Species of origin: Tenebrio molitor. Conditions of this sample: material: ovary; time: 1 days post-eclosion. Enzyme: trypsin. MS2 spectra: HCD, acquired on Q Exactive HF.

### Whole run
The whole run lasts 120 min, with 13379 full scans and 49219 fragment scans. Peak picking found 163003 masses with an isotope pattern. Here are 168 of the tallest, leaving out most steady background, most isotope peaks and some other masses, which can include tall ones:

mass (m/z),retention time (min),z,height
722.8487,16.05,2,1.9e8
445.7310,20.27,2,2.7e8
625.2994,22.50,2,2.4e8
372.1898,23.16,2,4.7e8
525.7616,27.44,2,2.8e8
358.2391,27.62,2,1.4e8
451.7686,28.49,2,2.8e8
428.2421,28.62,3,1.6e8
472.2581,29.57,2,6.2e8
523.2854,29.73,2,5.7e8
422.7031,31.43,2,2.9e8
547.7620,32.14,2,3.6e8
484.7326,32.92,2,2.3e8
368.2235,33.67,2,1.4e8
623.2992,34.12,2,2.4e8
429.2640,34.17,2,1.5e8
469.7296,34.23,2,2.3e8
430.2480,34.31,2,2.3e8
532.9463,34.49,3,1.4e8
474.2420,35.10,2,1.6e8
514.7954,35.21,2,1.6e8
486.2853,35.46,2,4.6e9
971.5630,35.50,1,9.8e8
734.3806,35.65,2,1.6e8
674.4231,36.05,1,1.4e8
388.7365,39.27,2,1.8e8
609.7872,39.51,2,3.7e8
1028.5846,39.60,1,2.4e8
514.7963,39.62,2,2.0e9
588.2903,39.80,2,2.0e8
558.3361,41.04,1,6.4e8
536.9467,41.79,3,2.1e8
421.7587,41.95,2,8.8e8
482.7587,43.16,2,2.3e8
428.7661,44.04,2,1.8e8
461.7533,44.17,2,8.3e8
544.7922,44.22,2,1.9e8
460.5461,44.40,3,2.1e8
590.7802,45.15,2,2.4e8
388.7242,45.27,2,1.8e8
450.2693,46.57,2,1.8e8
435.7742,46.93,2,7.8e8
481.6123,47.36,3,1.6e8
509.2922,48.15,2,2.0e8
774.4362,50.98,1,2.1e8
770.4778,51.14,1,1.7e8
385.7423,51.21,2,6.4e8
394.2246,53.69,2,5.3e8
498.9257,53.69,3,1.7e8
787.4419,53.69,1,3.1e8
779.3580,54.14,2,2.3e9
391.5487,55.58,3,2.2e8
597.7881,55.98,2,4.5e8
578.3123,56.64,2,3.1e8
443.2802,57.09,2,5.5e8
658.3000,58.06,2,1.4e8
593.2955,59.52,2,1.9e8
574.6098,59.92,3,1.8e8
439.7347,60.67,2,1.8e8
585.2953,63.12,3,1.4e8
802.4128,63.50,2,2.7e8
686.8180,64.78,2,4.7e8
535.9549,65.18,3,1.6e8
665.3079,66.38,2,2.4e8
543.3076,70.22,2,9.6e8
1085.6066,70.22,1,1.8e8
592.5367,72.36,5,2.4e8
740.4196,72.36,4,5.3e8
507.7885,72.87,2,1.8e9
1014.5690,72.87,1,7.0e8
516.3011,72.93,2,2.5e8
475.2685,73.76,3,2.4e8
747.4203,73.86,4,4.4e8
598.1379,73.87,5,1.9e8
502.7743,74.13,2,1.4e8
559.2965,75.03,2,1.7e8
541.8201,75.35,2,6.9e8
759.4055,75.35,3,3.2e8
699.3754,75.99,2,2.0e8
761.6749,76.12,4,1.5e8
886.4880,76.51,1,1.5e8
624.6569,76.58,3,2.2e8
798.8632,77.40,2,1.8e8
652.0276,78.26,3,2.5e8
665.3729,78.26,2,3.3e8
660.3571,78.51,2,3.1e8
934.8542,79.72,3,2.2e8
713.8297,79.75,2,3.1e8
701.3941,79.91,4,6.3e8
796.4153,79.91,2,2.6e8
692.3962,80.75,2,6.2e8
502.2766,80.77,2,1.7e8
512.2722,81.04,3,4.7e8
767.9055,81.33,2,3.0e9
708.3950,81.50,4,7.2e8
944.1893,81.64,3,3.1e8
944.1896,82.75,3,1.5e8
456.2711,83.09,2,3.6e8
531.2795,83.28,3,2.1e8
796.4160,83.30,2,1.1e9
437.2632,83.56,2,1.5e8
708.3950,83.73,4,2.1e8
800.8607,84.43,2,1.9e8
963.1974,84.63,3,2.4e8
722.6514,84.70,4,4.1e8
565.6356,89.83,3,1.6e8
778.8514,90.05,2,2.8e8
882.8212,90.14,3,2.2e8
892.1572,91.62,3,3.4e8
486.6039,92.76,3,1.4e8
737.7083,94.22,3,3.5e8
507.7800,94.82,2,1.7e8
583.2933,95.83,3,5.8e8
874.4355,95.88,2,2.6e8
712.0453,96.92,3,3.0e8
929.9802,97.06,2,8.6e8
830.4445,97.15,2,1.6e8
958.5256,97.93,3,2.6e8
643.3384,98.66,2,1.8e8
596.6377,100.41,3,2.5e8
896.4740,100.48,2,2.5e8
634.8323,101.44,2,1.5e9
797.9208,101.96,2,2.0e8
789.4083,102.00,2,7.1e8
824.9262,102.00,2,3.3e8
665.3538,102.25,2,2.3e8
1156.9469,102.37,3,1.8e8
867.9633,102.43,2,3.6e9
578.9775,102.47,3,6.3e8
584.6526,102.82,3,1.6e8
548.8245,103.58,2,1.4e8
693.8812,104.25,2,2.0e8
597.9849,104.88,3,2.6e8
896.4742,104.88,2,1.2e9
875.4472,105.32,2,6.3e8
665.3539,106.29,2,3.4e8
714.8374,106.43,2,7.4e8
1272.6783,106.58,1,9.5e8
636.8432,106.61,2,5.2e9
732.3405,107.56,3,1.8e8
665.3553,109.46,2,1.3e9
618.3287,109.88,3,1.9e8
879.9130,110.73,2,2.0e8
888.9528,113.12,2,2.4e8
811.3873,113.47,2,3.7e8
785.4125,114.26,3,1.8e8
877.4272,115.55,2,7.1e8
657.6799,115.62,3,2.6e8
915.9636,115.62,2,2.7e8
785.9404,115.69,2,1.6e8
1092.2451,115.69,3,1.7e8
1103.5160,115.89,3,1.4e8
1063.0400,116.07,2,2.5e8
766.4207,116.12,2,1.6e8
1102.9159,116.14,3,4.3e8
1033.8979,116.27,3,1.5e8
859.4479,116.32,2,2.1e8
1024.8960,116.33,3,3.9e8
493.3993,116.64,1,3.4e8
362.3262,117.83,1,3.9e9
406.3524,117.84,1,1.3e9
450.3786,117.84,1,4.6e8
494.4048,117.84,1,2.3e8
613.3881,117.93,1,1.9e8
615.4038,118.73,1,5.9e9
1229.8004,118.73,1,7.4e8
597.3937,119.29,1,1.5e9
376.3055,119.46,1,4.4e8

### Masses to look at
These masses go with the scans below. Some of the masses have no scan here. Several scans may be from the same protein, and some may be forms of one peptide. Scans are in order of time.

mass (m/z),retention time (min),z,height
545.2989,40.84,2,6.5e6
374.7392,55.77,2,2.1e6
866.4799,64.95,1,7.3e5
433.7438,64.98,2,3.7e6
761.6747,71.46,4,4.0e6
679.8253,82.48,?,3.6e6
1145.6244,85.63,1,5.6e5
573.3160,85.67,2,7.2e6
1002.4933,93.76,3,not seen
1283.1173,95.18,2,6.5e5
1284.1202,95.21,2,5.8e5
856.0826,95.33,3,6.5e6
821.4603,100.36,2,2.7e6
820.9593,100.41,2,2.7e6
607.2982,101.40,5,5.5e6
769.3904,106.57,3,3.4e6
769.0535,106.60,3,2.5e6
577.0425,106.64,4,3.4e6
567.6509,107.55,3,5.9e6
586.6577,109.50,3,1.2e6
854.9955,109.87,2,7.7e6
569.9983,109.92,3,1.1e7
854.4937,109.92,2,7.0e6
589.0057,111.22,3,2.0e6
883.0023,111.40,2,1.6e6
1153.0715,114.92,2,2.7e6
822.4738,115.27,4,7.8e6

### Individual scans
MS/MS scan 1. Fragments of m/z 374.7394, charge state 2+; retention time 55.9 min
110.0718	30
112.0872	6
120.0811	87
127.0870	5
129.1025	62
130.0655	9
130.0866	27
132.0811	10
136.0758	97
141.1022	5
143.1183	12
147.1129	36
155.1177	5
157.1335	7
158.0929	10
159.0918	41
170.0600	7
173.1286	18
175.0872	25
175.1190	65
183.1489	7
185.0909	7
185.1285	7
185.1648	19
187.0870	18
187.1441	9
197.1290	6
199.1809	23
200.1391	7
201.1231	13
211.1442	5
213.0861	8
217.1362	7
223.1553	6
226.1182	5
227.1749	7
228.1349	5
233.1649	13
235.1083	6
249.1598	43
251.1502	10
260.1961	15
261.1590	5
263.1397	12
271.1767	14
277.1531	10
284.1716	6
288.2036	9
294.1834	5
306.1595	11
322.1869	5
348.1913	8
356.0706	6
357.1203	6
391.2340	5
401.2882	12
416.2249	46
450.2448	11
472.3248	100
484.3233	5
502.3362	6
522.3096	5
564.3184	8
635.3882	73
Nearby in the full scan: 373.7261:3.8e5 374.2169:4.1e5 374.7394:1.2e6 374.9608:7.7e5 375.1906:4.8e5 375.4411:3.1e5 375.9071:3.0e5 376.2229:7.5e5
Fragment annotation: -
Top candidate: none found

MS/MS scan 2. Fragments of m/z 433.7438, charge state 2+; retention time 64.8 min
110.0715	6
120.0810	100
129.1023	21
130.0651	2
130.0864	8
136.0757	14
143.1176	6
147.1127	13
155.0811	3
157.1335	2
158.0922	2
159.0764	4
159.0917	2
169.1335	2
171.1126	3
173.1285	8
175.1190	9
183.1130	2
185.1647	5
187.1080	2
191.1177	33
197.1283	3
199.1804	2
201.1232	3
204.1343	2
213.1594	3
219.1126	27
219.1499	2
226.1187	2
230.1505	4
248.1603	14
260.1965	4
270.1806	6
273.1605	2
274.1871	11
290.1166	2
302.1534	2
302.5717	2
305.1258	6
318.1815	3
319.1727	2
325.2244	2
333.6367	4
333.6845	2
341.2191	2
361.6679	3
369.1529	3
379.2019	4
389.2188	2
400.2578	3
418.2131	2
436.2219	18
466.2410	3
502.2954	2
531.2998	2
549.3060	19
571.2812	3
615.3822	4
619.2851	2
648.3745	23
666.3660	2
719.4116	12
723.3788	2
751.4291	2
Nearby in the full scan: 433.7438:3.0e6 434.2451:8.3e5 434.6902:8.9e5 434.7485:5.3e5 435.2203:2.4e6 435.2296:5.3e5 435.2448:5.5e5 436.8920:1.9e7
Fragment annotation: 147.1127 y1 +K; 248.1603 y2 +T; 379.2019 y3 +M; 436.2219 y4 +G; 549.3060 y5 +L; 648.3745 y6 +V; 719.4116 y7 +A; 219.1126 b2 +FA; 318.1815 b3 +V; 129.1023 y1-H2O; 130.0864 y1-NH3; 230.1505 y2-H2O; 418.2131 y4-H2O; 531.2998 y5-H2O; 191.1177 a2; 143.1176 internal AV-CO; 171.1126 internal AV; 185.1647 internal VL-CO; 213.1594 internal VL; 270.1806 internal VLG; 290.1166 internal GMT; 302.1534 internal LGM; 341.2191 internal AVLG; 120.0810 imm(F)
Top candidate: FAVLGMTK
Match confidence: confident
From: Uncharacterized protein (GEV33_009650, A0A8J6LH52)

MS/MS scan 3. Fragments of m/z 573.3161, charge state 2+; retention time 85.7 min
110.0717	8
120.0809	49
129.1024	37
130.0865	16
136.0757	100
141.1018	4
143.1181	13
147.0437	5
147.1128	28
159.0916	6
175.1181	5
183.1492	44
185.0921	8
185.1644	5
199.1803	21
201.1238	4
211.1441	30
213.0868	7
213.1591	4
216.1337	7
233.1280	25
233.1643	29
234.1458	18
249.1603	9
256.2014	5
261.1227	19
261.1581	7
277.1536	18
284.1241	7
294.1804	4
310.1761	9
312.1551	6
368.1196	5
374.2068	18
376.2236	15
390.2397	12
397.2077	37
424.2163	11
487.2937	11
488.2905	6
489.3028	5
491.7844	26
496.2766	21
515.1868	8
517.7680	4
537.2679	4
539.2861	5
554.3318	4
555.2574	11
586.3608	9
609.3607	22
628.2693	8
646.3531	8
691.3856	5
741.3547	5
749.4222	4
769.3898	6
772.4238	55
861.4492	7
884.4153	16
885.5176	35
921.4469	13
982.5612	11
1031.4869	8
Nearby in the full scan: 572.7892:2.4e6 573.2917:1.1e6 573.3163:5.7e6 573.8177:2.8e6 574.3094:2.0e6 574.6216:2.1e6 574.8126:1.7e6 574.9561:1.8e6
Fragment annotation: 147.1128 y1 +K; 234.1458 y2 +S; 397.2077 y3 +Y; 496.2766 y4 +V; 609.3607 y5 +L; 772.4238 y6 +Y; 982.5612 y8 +PL; 491.7844 y8(2+); 261.1227 b2 +YP; 374.2068 b3 +L; 537.2679 b4 +Y; 749.4222 b6 +LV; 129.1024 y1-H2O; 130.0865 y1-NH3; 216.1337 y2-H2O; 233.1280 a2; 183.1492 internal PL-CO; 185.1644 internal LV-CO; 211.1441 internal PL; 213.1591 internal LV; 249.1603 internal LY-CO; 277.1536 internal LY; 376.2236 internal YLV; 390.2397 internal LYL; 487.2937 internal PLYL; 539.2861 internal YLVY; 586.3608 internal PLYLV; 136.0757 imm(Y)
Top candidate: YPLYLVYSK
Match confidence: confident
From: Uncharacterized protein (GEV33_012053, A0A8J6HBJ5)

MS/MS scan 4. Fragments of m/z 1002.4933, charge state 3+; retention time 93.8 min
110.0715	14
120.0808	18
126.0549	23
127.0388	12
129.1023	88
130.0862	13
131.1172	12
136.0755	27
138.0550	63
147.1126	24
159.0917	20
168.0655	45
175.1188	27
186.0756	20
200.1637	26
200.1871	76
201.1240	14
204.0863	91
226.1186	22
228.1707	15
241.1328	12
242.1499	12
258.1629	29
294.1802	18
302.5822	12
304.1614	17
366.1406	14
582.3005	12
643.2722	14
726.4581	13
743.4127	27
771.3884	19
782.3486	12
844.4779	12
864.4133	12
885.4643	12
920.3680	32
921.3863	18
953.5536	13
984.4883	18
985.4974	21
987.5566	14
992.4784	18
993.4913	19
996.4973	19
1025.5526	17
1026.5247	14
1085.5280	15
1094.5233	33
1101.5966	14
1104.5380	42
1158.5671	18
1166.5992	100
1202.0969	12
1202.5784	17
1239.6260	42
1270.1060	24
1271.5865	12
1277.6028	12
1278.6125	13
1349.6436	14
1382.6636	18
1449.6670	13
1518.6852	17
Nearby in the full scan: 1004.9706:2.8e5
Fragment annotation: -
Top candidate: no peptide assigned

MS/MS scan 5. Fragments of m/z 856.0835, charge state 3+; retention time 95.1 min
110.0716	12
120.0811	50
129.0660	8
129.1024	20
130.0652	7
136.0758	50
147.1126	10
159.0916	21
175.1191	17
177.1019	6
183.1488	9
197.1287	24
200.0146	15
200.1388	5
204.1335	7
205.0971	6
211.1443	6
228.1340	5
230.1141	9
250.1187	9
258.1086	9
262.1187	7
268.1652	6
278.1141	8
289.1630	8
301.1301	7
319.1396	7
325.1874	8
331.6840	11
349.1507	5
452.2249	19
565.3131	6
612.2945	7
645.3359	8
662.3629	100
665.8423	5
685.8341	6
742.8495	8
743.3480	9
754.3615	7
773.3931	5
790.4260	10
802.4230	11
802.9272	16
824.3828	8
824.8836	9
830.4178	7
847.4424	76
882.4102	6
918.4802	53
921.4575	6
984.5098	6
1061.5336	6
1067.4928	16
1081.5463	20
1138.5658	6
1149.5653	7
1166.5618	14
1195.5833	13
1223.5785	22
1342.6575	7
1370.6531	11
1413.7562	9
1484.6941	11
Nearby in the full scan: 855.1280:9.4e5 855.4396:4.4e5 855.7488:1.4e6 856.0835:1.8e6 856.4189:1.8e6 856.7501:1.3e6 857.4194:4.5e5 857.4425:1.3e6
Fragment annotation: 175.1191 y1 +R; 289.1630 y2 +N; 452.2249 y3 +Y; 565.3131 y4 +I; 662.3629 y5 +P; 331.6840 y5(2+); 790.4260 y6 +Q; 847.4424 y7 +G; 918.4802 y8 +A; 1081.5463 y9 +Y; 1195.5833 y10 +N; 1342.6575 y11 +F; 1061.5336 y19(2+); 129.0660 b2 +AG; 258.1086 b3 +E; 754.3615 b7; 1067.4928 b10 +PSE; 1166.5618 b11 +V; 1223.5785 b12 +G; 612.2945 b12(2+); 1370.6531 b13 +F; 685.8341 b13(2+); 1484.6941 b14 +N; 742.8495 b14(2+); 824.3828 b15(2+) +Y; 645.3359 y5-NH3; 773.3931 y6-NH3; 830.4178 y7-NH3; 230.1141 a3; 1138.5658 a11; 177.1019 internal GF-CO; 183.1488 internal PI-CO; 205.0971 internal GF; 211.1443 internal PI; 250.1187 internal NY-CO; 262.1187 internal FN; 278.1141 internal NY; 319.1396 internal GFN; 349.1507 internal NYA; 120.0811 imm(F); 136.0758 imm(Y); 159.0916 imm(W); 743.3480 b14(2+) 13C; 824.8836 b15(2+) 13C
Top candidate: AGEWGPRPSEVGFNYAGQPIYNR via the M+1 peak
Match confidence: confident
From: Uncharacterized protein (GEV33_012053, A0A8J6HBJ5)

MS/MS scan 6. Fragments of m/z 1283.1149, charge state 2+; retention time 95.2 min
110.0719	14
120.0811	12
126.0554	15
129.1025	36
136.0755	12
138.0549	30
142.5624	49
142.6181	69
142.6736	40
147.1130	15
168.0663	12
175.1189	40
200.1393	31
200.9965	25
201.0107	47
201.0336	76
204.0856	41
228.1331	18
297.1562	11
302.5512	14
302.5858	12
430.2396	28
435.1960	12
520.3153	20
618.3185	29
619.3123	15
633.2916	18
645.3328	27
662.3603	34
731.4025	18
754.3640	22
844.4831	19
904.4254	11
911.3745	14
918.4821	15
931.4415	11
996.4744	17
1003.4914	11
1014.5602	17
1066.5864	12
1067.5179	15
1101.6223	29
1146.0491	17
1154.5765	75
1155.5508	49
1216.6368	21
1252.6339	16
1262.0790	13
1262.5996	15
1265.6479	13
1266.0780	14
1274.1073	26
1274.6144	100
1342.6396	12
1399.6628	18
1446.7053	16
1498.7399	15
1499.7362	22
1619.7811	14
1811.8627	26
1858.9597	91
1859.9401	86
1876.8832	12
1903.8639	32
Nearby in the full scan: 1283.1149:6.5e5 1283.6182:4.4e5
Fragment annotation: 175.1189 y1 +R; 662.3603 y5; 918.4821 y8 +AGQ; 1342.6396 y11 +FNY; 1399.6628 y12 +G; 1498.7399 y13 +V; 1811.8627 y16 +PSE; 1154.5765 y20(2+); 754.3640 b7; 1903.8639 b18; 435.1960 y3-NH3; 645.3328 y5-NH3; 1146.0491 y20-NH3(2+); 1274.1073 parent-H2O(2+); 1274.6144 parent-NH3(2+); 120.0811 imm(F); 136.0755 imm(Y); 1499.7362 y13 13C
Top candidate: AGEWGPRPSEVGFNYAGQPIYNR
Match confidence: probable
From: Uncharacterized protein (GEV33_012053, A0A8J6HBJ5)

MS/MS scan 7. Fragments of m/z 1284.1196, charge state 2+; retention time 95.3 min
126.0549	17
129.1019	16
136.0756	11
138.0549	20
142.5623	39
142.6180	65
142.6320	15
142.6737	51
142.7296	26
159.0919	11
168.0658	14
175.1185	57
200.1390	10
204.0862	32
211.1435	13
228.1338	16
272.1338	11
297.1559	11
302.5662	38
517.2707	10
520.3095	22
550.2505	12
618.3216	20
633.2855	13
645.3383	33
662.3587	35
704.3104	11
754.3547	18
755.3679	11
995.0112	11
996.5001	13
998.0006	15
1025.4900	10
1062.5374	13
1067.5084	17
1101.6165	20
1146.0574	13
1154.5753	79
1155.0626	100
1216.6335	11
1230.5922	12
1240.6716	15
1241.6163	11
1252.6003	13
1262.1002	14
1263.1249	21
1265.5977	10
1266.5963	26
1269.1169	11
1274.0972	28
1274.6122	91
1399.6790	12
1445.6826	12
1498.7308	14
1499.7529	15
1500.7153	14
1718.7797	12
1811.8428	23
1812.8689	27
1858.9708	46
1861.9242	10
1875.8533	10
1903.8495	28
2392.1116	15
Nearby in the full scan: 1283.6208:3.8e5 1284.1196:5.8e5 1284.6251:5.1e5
Fragment annotation: 175.1185 y1 +R; 662.3587 y5; 1399.6790 y12; 1498.7308 y13 +V; 1811.8428 y16 +PSE; 1154.5753 y20(2+); 754.3547 b7; 1067.5084 b10 +PSE; 1718.7797 b16; 1903.8495 b18 +GQ; 272.1338 y2-NH3; 645.3383 y5-NH3; 1146.0574 y20-NH3(2+); 1274.0972 parent-H2O(2+); 1274.6122 parent-NH3(2+); 136.0756 imm(Y); 159.0919 imm(W)
Top candidate: AGEWGPRPSEVGFNYAGQPIYNR via the M+2 peak
Match confidence: probable
From: Uncharacterized protein (GEV33_012053, A0A8J6HBJ5)

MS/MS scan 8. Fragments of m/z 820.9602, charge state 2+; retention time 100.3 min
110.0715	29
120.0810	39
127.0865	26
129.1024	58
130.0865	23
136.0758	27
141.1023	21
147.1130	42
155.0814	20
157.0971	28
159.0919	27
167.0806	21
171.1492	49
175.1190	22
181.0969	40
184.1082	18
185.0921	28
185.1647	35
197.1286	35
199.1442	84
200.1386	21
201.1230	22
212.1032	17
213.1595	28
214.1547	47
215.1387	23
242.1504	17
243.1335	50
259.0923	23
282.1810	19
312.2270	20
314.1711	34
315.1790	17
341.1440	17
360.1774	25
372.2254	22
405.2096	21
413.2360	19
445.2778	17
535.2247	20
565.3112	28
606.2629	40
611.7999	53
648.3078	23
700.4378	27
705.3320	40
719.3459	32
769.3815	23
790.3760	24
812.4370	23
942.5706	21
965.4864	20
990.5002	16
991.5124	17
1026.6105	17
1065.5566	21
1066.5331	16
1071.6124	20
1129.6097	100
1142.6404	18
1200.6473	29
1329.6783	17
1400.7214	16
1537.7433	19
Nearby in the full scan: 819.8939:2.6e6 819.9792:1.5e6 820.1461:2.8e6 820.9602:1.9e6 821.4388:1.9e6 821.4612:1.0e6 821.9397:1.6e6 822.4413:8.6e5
Fragment annotation: 147.1130 y1 +K; 1129.6097 y10; 565.3112 y10(2+); 1200.6473 y11 +A; 1329.6783 y12 +E; 199.1442 b2 +VV; 312.2270 b3 +L; 129.1024 y1-H2O; 130.0865 y1-NH3; 171.1492 a2; 314.1711 internal LEA; 341.1440 internal PNE
Top candidate: VVLEAPNESSLIELK
Match confidence: probable
From: peptidyl-tRNA hydrolase (GEV33_008305, A0A8J6HJ17)

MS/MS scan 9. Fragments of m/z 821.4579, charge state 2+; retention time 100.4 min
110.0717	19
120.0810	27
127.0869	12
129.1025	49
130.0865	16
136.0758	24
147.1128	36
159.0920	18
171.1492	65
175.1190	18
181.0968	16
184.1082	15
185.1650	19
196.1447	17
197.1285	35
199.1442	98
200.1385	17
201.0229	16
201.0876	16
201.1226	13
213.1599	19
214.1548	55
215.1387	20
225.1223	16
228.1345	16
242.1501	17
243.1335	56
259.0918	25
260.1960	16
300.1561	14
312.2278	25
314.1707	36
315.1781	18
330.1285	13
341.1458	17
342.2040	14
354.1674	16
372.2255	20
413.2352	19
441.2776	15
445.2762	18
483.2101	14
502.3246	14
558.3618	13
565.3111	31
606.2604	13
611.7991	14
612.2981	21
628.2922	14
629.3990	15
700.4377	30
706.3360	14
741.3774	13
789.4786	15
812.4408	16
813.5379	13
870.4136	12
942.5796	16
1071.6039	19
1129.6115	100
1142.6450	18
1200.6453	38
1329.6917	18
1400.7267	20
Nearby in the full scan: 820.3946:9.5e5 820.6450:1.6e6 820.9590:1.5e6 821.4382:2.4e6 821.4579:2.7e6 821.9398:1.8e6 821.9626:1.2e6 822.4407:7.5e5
Fragment annotation: 147.1128 y1 +K; 260.1960 y2 +L; 502.3246 y4 +IE; 789.4786 y7 +SSL; 1129.6115 y10 +PNE; 565.3111 y10(2+); 1200.6453 y11 +A; 1329.6917 y12 +E; 199.1442 b2 +VV; 312.2278 b3 +L; 441.2776 b4 +E; 129.1025 y1-H2O; 130.0865 y1-NH3; 171.1492 a2; 812.4408 parent-NH3(2+); 314.1707 internal LEA; 341.1458 internal PNE; 342.2040 internal VLE; 628.2922 internal PNESSL
Top candidate: VVLEAPNESSLIELK via the M+1 peak
Match confidence: confident
From: peptidyl-tRNA hydrolase (GEV33_008305, A0A8J6HJ17)

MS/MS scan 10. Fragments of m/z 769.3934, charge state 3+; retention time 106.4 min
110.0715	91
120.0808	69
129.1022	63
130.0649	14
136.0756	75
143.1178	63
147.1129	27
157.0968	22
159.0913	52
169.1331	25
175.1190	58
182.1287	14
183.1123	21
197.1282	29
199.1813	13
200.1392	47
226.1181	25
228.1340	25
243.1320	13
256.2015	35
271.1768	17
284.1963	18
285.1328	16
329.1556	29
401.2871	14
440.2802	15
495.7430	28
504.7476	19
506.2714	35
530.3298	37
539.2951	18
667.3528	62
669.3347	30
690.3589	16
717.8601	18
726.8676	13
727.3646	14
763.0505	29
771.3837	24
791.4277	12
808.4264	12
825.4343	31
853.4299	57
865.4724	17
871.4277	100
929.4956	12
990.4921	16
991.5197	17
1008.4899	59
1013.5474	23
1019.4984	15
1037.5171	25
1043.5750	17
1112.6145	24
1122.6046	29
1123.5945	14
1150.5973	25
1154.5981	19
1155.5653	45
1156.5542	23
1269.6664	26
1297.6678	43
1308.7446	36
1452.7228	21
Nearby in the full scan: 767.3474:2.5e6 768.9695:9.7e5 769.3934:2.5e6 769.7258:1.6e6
Fragment annotation: 175.1190 y1 +R; 506.2714 y4 +PFS; 669.3347 y5 +Y; 871.4277 y7 +TT; 1008.4899 y8 +H; 504.7476 y8(2+); 1155.5653 y9 +F; 1452.7228 y12 +PSI; 726.8676 y12(2+); 329.1556 b3 +GRD; 539.2951 b5 +PI; 667.3528 b6 +Q; 853.4299 b7 +W; 1037.5171 b9 +PS; 1150.5973 b10 +I; 1297.6678 b11 +F; 717.8601 b12(2+) +H; 495.7430 y8-H2O(2+); 1019.4984 b9-H2O; 825.4343 a7; 1122.6046 a10; 1269.6664 a11; 763.0505 parent-H2O(3+); 285.1328 internal FH; 110.0715 imm(H); 120.0808 imm(F); 136.0756 imm(Y); 159.0913 imm(W); 727.3646 y12(2+) 13C
Top candidate: GRDPIQWPSIFHTTYPFSR via the M+1 peak
Match confidence: confident
From: Uncharacterized protein (GEV33_012053, A0A8J6HBJ5)

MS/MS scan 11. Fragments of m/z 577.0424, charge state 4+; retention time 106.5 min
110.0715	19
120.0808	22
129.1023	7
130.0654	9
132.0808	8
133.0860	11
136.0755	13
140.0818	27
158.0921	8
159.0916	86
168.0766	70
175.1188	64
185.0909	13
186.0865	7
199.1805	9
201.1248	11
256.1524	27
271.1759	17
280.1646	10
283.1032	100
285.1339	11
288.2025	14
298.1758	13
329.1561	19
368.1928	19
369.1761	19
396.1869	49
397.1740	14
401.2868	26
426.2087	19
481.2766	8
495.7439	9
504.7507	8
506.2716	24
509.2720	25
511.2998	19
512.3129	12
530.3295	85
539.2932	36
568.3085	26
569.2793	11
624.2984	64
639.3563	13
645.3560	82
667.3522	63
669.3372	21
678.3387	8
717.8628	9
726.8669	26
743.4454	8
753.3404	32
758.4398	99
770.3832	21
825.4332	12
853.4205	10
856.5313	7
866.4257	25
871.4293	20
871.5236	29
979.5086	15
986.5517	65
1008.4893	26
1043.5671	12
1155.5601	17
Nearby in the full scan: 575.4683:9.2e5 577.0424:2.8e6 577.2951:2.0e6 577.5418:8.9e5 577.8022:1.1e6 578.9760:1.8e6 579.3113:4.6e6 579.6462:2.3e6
Fragment annotation: 175.1188 y1 +R; 506.2716 y4 +PFS; 669.3372 y5 +Y; 770.3832 y6 +T; 871.4293 y7 +T; 1008.4893 y8 +H; 504.7507 y8(2+); 1155.5601 y9 +F; 678.3387 y11(2+) +SI; 726.8669 y12(2+) +P; 329.1561 b3 +GRD; 426.2087 b4 +P; 539.2932 b5 +I; 667.3522 b6 +Q; 717.8628 b12(2+); 158.0921 y1-NH3; 495.7439 y8-H2O(2+); 569.2793 y9-H2O(2+); 511.2998 a5; 639.3563 a6; 280.1646 internal PSI-H2O; 298.1758 internal PSI; 110.0715 imm(H); 120.0808 imm(F); 136.0755 imm(Y); 159.0916 imm(W)
Top candidate: GRDPIQWPSIFHTTYPFSR
Match confidence: confident
From: Uncharacterized protein (GEV33_012053, A0A8J6HBJ5)

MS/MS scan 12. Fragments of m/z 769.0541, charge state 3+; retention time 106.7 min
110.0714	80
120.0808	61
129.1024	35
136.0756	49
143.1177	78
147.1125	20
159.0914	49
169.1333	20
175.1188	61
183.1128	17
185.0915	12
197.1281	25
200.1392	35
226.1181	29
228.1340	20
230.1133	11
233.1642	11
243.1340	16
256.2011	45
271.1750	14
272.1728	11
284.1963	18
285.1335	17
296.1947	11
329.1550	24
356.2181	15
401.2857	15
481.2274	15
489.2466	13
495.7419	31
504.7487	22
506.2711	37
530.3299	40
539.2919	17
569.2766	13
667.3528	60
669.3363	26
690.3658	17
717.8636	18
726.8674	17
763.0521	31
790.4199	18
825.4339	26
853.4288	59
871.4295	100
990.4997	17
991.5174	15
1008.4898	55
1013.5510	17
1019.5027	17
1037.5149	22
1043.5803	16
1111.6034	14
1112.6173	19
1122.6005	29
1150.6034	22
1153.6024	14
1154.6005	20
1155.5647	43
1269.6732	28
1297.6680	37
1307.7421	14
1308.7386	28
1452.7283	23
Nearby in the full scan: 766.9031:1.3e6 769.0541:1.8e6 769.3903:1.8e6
The same neutral mass as scan 11, at another charge and at about the same time. The peaks in common include that scan's y1, y4, y5, y7, y8, y8(2+), y9 and y12(2+).
Fragment annotation: 175.1188 y1 +R; 506.2711 y4 +PFS; 669.3363 y5 +Y; 871.4295 y7 +TT; 1008.4898 y8 +H; 504.7487 y8(2+); 1155.5647 y9 +F; 1452.7283 y12 +PSI; 726.8674 y12(2+); 329.1550 b3 +GRD; 539.2919 b5 +PI; 667.3528 b6 +Q; 853.4288 b7 +W; 1037.5149 b9 +PS; 1150.6034 b10 +I; 1297.6680 b11 +F; 717.8636 b12(2+) +H; 489.2466 y4-NH3; 495.7419 y8-H2O(2+); 569.2766 y9-H2O(2+); 1019.5027 b9-H2O; 825.4339 a7; 1122.6005 a10; 1269.6732 a11; 763.0521 parent-H2O(3+); 185.0915 internal PS; 285.1335 internal FH; 110.0714 imm(H); 120.0808 imm(F); 136.0756 imm(Y); 159.0914 imm(W)
Top candidate: GRDPIQWPSIFHTTYPFSR
Match confidence: confident
From: Uncharacterized protein (GEV33_012053, A0A8J6HBJ5)

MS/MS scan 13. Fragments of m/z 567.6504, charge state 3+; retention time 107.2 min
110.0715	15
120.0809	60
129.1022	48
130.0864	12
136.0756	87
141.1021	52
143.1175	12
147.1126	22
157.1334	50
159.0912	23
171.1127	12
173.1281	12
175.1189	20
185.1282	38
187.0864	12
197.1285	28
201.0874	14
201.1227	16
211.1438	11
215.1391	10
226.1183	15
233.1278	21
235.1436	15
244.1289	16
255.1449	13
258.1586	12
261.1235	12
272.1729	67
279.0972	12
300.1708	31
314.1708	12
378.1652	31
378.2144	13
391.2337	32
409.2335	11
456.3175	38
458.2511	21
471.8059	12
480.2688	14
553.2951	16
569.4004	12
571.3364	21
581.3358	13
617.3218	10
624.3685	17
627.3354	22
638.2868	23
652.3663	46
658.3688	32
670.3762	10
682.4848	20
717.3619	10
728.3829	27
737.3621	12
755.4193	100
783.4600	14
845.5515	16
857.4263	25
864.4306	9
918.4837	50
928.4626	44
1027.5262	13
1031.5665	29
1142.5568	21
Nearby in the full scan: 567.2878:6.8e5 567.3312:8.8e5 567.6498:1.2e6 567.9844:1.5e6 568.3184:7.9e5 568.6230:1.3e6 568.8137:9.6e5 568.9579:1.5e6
Fragment annotation: 175.1189 y1 +R; 272.1729 y2 +P; 458.2511 y3 +W; 571.3364 y4 +L; 658.3688 y5 +S; 755.4193 y6 +P; 378.2144 y6(2+); 918.4837 y7 +Y; 1031.5665 y8 +L; 185.1282 b2 +LA; 314.1708 b3 +E; 670.3762 b6 +LDK; 783.4600 b7 +L; 255.1449 y2-NH3; 652.3663 b6-H2O; 157.1334 a2; 173.1281 internal SL-CO; 201.0874 internal AE; 201.1227 internal SL; 233.1278 internal YP-CO; 244.1289 internal DK; 261.1235 internal YP; 136.0756 imm(Y); 159.0912 imm(W)
Top candidate: LAELDKLYPSLWPR
Match confidence: confident
From: Uncharacterized protein (GEV33_012053, A0A8J6HBJ5)
Probable second peptide in the scan: IWVYDVAETFAHPR (3+, m/z 568.62): 300.1708 b2; 409.2335 y3; 480.2688 y4; 627.3354 y5; 728.3829 y6; 857.4263 y7; 928.4626 y8; 1027.5262 y9; 1142.5568 y10

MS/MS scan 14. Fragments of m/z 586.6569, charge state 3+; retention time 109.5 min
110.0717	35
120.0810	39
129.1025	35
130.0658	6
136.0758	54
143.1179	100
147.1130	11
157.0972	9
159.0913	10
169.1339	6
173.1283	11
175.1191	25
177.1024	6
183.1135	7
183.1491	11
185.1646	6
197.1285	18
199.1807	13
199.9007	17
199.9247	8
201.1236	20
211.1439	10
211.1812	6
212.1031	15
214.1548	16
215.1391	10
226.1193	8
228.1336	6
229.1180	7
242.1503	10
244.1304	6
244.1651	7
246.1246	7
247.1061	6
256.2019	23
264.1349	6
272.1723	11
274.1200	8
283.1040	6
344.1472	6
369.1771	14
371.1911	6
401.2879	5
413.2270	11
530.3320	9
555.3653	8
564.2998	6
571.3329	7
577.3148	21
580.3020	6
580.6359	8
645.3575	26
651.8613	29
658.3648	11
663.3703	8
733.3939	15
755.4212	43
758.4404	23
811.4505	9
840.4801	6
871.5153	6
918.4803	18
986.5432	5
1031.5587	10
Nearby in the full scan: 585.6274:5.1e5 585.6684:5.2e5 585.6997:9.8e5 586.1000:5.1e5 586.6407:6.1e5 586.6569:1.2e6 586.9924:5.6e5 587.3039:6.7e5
Against scan 13, the neutral mass is about 57.02 Da heavier. Recurring here: that scan's y1, y2, y4, y5, y6, y7 and y8. Moved by the same mass: scan 13's b2 to 242.1503, b3 to 371.1911, b7 to 840.4801.
Fragment annotation: 175.1191 y1 +R; 272.1723 y2 +P; 571.3329 y4 +LW; 658.3648 y5 +S; 755.4212 y6 +P; 918.4803 y7 +Y; 1031.5587 y8 +L; 242.1503 b2 +(+57.02)-LA; 371.1911 b3 +E; 840.4801 b7; 143.1179 a1; 214.1548 a2; 136.0758 imm(Y); 159.0913 imm(W)
Top candidate: (+57.02)-LAELDKLYPSLWPR
Match confidence: likely
From: Uncharacterized protein (GEV33_012053, A0A8J6HBJ5), if the peptide is right

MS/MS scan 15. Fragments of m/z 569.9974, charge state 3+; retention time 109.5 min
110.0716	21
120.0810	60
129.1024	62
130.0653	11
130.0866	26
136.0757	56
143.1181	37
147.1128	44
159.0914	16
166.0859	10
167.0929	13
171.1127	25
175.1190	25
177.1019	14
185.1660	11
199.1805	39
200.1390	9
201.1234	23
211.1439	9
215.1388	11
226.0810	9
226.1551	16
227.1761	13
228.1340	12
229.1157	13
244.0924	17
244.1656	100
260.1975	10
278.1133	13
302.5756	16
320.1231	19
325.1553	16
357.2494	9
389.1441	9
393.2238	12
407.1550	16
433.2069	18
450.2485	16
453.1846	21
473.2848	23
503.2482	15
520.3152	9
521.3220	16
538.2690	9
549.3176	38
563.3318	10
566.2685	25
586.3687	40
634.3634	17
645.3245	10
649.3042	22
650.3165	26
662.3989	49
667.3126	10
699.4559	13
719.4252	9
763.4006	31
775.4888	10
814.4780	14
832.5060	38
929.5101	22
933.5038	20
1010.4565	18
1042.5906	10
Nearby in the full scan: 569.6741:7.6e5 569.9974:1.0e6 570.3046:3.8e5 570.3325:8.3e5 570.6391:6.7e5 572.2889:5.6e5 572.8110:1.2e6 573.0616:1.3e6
Fragment annotation: 147.1128 y1 +K; 244.1656 y2 +P; 357.2494 y3 +I; 520.3152 y4 +Y; 634.3634 y5 +N; 763.4006 y6 +E; 933.5038 y8 +GL; 393.2238 b4; 450.2485 b5 +G; 549.3176 b6 +V; 662.3989 b7 +L; 775.4888 b8 +L; 832.5060 b9 +G; 130.0866 y1-NH3; 226.1551 y2-H2O; 129.1024 a2; 521.3220 a6; 143.1181 internal LG-CO; 171.1127 internal LG; 199.1805 internal LL-CO; 211.1439 internal IP; 226.0810 internal EN-H2O; 227.1761 internal LL; 244.0924 internal EN; 278.1133 internal NY; 389.1441 internal ENY-H2O; 407.1550 internal ENY; 110.0716 imm(H); 136.0757 imm(Y)
Top candidate: GVVHGVLLGLENYIPK
Match confidence: confident
From: Uncharacterized protein (GEV33_009650, A0A8J6LH52)

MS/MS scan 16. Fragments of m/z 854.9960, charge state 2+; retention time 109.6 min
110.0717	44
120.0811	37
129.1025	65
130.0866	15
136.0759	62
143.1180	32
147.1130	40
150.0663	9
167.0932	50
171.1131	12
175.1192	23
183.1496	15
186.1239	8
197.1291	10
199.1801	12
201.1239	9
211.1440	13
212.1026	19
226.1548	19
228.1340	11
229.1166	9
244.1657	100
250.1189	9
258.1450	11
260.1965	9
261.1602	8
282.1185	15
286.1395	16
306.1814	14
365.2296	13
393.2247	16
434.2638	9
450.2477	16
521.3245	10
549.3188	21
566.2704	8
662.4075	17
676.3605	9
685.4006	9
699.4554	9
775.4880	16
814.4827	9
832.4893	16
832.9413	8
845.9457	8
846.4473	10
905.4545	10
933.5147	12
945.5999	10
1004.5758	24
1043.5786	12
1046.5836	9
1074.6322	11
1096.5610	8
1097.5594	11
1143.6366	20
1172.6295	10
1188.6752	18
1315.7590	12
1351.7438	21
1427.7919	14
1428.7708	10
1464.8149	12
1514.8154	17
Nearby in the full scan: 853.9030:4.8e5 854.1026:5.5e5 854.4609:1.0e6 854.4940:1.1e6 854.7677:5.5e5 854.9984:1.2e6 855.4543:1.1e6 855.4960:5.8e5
Fragment annotation: 147.1130 y1 +K; 244.1657 y2 +P; 933.5147 y8; 1046.5836 y9 +L; 1315.7590 y12 +GVL; 393.2247 b4; 450.2477 b5 +G; 549.3188 b6 +V; 662.4075 b7 +L; 775.4880 b8 +L; 832.4893 b9 +G; 945.5999 b10 +L; 1074.6322 b11 +E; 1188.6752 b12 +N; 1351.7438 b13 +Y; 676.3605 b13(2+); 1464.8149 b14 +I; 130.0866 y1-NH3; 226.1548 y2-H2O; 814.4827 b9-H2O; 129.1025 a2; 365.2296 a4; 143.1180 internal LG-CO; 171.1131 internal LG; 183.1496 internal IP-CO; 211.1440 internal IP; 110.0717 imm(H); 136.0759 imm(Y)
Top candidate: GVVHGVLLGLENYIPK via the M+1 peak
Match confidence: confident
From: Uncharacterized protein (GEV33_009650, A0A8J6LH52)

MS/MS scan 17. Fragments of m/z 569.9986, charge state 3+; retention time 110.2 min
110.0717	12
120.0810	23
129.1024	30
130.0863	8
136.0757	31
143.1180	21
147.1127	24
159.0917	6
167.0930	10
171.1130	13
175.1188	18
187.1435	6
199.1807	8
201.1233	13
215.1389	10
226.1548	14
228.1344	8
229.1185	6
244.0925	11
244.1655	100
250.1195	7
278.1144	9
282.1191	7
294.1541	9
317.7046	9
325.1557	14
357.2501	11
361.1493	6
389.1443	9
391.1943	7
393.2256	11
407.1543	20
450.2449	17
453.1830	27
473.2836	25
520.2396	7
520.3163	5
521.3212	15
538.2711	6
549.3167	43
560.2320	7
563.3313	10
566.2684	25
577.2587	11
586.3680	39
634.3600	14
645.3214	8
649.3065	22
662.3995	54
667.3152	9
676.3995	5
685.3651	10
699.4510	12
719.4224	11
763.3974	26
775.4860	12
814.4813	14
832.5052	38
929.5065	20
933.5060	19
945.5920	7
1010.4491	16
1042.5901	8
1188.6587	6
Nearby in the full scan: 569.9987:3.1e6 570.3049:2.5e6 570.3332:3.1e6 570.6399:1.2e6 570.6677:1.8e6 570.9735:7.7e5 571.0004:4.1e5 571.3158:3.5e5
Same precursor as scan 15. The peaks in common include scan 15's b9, y1, y2, y3, y4, y5, y6 and y8.
Fragment annotation: 147.1127 y1 +K; 244.1655 y2 +P; 357.2501 y3 +I; 520.3163 y4 +Y; 634.3600 y5 +N; 763.3974 y6 +E; 933.5060 y8 +GL; 393.2256 b4; 450.2449 b5 +G; 549.3167 b6 +V; 662.3995 b7 +L; 775.4860 b8 +L; 832.5052 b9 +G; 945.5920 b10 +L; 1188.6587 b12 +EN; 130.0863 y1-NH3; 226.1548 y2-H2O; 814.4813 b9-H2O; 129.1024 a2; 521.3212 a6; 143.1180 internal LG-CO; 171.1130 internal LG; 244.0925 internal EN; 250.1195 internal NY-CO; 278.1144 internal NY; 294.1541 internal VHG; 389.1443 internal ENY-H2O; 407.1543 internal ENY; 520.2396 internal LENY; 110.0717 imm(H); 136.0757 imm(Y)
Top candidate: GVVHGVLLGLENYIPK
Match confidence: confident
From: Uncharacterized protein (GEV33_009650, A0A8J6LH52)

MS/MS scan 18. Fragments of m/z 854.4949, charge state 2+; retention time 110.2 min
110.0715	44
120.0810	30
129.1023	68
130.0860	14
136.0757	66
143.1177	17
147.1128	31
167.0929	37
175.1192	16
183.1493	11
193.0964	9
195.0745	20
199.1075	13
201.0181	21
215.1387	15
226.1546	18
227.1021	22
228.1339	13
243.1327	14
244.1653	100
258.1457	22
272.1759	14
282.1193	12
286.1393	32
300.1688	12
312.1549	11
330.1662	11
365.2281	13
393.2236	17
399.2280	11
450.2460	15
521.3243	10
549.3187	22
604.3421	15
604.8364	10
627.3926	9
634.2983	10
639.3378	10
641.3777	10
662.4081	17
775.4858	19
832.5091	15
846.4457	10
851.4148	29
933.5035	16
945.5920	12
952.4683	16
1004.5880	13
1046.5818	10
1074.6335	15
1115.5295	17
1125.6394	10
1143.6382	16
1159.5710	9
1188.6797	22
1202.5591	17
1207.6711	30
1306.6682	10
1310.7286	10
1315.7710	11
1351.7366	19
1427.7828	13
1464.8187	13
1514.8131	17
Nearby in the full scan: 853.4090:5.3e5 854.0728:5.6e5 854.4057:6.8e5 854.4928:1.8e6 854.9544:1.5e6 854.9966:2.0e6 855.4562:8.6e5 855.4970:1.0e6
Same neutral mass as scan 17, in a different charge state and at about the same time. Recurring here: scan 17's b7, b8, b9, b10, b12, y1, y2 and y8.
Fragment annotation: 147.1128 y1 +K; 244.1653 y2 +P; 933.5035 y8; 1046.5818 y9 +L; 1315.7710 y12 +GVL; 393.2236 b4; 450.2460 b5 +G; 549.3187 b6 +V; 662.4081 b7 +L; 775.4858 b8 +L; 832.5091 b9 +G; 945.5920 b10 +L; 1074.6335 b11 +E; 1188.6797 b12 +N; 1351.7366 b13 +Y; 1464.8187 b14 +I; 130.0860 y1-NH3; 226.1546 y2-H2O; 129.1023 a2; 365.2281 a4; 521.3243 a6; 215.1387 internal LE-CO; 243.1327 internal LE; 110.0715 imm(H); 136.0757 imm(Y)
Top candidate: GVVHGVLLGLENYIPK
Match confidence: confident
From: Uncharacterized protein (GEV33_009650, A0A8J6LH52)

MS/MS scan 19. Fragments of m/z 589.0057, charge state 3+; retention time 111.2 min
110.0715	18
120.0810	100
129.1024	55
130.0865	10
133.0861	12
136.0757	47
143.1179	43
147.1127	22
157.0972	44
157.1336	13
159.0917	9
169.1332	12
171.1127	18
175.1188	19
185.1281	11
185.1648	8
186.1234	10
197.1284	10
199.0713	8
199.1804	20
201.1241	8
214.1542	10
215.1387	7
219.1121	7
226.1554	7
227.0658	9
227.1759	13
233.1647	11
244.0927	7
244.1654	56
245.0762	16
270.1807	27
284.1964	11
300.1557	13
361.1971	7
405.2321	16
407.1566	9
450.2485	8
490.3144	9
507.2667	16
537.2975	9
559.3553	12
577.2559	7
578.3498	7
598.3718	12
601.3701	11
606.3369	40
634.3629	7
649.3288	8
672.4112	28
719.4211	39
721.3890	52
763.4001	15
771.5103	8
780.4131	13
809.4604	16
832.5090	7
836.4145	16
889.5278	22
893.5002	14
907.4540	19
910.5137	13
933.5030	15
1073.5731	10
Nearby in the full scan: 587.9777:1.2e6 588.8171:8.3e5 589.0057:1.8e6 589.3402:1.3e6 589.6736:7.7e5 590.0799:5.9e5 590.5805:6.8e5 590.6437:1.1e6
Against scan 18, the neutral mass is about 57.02 Da heavier. Recurring here: scan 18's y1, y2 and y8. Shifted by that mass: scan 18's b4 to 450.2485, b5 to 507.2667, b6 to 606.3369, b7 to 719.4211, b8 to 832.5090.
Fragment annotation: 147.1127 y1 +K; 244.1654 y2 +P; 634.3629 y5 +NYI; 763.4001 y6 +E; 933.5030 y8 +GL; 157.0972 b2 +GV; 450.2485 b4 +VH(+57.02); 507.2667 b5 +G; 606.3369 b6 +V; 719.4211 b7 +L; 832.5090 b8 +L; 889.5278 b9 +G; 130.0865 y1-NH3; 226.1554 y2-H2O; 129.1024 a2; 270.1807 internal GVL; 284.1964 internal LLG; 300.1557 internal GLE; 407.1566 internal ENY; 110.0715 imm(H); 136.0757 imm(Y)
Top candidate: GVVH(+57.02)GVLLGLENYIPK
Match confidence: likely
Alternatives: (+57.02)-GVVHGVLLGLENYIPK, unlikely
Positional isomers that this scan does not fully resolve.
From: Uncharacterized protein (GEV33_009650, A0A8J6LH52), if the peptide is right

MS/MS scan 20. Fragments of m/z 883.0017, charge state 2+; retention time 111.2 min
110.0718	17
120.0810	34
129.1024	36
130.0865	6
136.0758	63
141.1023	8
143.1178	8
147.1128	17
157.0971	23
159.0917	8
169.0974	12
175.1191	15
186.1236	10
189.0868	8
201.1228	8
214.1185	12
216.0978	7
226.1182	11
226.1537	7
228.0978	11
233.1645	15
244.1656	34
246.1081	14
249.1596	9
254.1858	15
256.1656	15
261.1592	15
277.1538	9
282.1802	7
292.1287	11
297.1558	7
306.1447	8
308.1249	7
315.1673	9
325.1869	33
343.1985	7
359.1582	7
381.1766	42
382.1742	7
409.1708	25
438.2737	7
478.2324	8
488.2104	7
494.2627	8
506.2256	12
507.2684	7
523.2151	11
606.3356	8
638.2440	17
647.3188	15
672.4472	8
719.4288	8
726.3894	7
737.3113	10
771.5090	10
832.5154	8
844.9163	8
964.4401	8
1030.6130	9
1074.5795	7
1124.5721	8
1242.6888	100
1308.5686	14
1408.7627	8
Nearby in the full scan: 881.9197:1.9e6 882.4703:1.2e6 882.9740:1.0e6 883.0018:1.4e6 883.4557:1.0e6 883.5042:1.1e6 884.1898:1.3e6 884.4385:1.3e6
Relative to scan 18, the neutral mass is about 57.01 Da heavier. The peaks in common include scan 18's y1 and y2. Moved by the same mass: scan 18's b5 to 507.2684, b6 to 606.3356, b13 to 1408.7627.
Fragment annotation: 147.1128 y1 +K; 244.1656 y2 +P; 157.0971 b2 +GV; 256.1656 b3 +V; 507.2684 b5 +H(+57.02)G; 606.3356 b6 +V; 1408.7627 b13; 130.0865 y1-NH3; 226.1537 y2-H2O; 129.1024 a2; 110.0718 imm(H); 136.0758 imm(Y)
Top candidate: GVVH(+57.02)GVLLGLENYIPK
Match confidence: likely
From: Uncharacterized protein (GEV33_009650, A0A8J6LH52), if the peptide is right

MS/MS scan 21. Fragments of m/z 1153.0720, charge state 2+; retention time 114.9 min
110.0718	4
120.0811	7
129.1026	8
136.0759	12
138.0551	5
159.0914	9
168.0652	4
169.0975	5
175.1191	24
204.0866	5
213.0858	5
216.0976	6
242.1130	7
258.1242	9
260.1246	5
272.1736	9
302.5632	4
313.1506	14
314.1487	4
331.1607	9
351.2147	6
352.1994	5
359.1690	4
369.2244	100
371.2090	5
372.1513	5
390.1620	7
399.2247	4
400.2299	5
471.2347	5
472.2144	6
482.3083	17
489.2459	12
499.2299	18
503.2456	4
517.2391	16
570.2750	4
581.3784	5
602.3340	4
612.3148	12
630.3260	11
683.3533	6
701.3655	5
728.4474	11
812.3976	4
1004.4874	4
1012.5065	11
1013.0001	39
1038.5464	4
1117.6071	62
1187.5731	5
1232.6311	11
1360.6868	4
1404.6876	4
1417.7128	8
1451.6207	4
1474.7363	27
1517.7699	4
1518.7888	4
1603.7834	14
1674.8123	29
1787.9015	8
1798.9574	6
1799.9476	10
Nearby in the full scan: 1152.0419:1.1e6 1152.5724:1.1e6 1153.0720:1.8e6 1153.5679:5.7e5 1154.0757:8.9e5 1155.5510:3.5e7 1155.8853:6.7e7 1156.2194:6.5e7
Fragment annotation: 175.1191 y1 +R; 272.1736 y2 +P; 369.2244 y3 +P; 482.3083 y4 +L; 581.3784 y5 +V; 728.4474 y6 +F; 1117.6071 y9 +PYE; 1232.6311 y10 +D; 1360.6868 y11 +Q; 1417.7128 y12 +G; 1474.7363 y13 +G; 1603.7834 y14 +E; 1674.8123 y15 +A; 1787.9015 y16 +I; 260.1246 b3 +TGT; 331.1607 b4 +A; 517.2391 b5 +W; 630.3260 b6 +I; 701.3655 b7 +A; 351.2147 y3-H2O; 352.1994 y3-NH3; 242.1130 b3-H2O; 313.1506 b4-H2O; 499.2299 b5-H2O; 612.3148 b6-H2O; 683.3533 b7-H2O; 812.3976 b8-H2O; 489.2459 a5; 602.3340 a6; 213.0858 internal DP; 258.1242 internal AW; 359.1690 internal TAW; 371.2090 internal AWI; 372.1513 internal EGGQ; 120.0811 imm(F); 136.0759 imm(Y); 159.0914 imm(W)
Top candidate: TGTAWIAEGGQDPYEFVLPPR via the M+1 peak
Match confidence: confident
From: Uncharacterized protein (GEV33_009650, A0A8J6LH52)

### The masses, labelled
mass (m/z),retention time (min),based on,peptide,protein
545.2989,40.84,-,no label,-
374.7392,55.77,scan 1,no label,-
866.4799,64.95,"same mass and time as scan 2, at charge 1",FAVLGMTK,Uncharacterized protein (A0A8J6LH52)
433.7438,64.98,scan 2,FAVLGMTK,Uncharacterized protein (A0A8J6LH52)
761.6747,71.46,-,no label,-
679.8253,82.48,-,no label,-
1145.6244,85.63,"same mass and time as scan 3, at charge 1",YPLYLVYSK,Uncharacterized protein (A0A8J6HBJ5)
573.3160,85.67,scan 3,YPLYLVYSK,Uncharacterized protein (A0A8J6HBJ5)
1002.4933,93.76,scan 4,no label,-
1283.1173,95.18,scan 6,AGEWGPRPSEVGFNYAGQPIYNR,Uncharacterized protein (A0A8J6HBJ5)
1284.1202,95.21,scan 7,AGEWGPRPSEVGFNYAGQPIYNR via the M+2 peak,Uncharacterized protein (A0A8J6HBJ5)
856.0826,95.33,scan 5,AGEWGPRPSEVGFNYAGQPIYNR via the M+1 peak,Uncharacterized protein (A0A8J6HBJ5)
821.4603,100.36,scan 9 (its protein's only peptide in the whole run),VVLEAPNESSLIELK via the M+1 peak,peptidyl-tRNA hydrolase (A0A8J6HJ17) (rests on one peptide)
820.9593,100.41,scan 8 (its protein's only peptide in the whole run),VVLEAPNESSLIELK,peptidyl-tRNA hydrolase (A0A8J6HJ17) (rests on one peptide)
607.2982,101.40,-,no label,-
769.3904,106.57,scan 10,GRDPIQWPSIFHTTYPFSR via the M+1 peak,Uncharacterized protein (A0A8J6HBJ5)
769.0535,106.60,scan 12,GRDPIQWPSIFHTTYPFSR,Uncharacterized protein (A0A8J6HBJ5)
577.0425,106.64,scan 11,GRDPIQWPSIFHTTYPFSR,Uncharacterized protein (A0A8J6HBJ5)
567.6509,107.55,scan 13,LAELDKLYPSLWPR,Uncharacterized protein (A0A8J6HBJ5)
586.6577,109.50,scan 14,(+57.02)-LAELDKLYPSLWPR (uncertain),"Uncharacterized protein (A0A8J6HBJ5), if the peptide is right"
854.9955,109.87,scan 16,GVVHGVLLGLENYIPK via the M+1 peak,Uncharacterized protein (A0A8J6LH52)
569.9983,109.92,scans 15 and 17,GVVHGVLLGLENYIPK,Uncharacterized protein (A0A8J6LH52)
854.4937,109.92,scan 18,GVVHGVLLGLENYIPK,Uncharacterized protein (A0A8J6LH52)
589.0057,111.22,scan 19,GVVH(+57.02)GVLLGLENYIPK (uncertain),"Uncharacterized protein (A0A8J6LH52), if the peptide is right"
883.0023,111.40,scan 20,GVVH(+57.02)GVLLGLENYIPK (uncertain),"Uncharacterized protein (A0A8J6LH52), if the peptide is right"
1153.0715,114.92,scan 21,TGTAWIAEGGQDPYEFVLPPR via the M+1 peak,Uncharacterized protein (A0A8J6LH52)
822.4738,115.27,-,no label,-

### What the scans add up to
- Scans 2, 15, 16, 17, 18 and 21: 3 peptides of Uncharacterized protein (GEV33_009650, A0A8J6LH52). These scans cover residues 543-558, 590-597 and 669-689 of its 695 residues. Scans 19 and 20 may belong here too.
- Scans 3, 5, 6, 7, 10, 11, 12 and 13: 4 peptides of Uncharacterized protein (GEV33_012053, A0A8J6HBJ5). These scans cover residues 70-97, 119-132 and 144-166 of its 503 residues. Scan 14 may belong here too.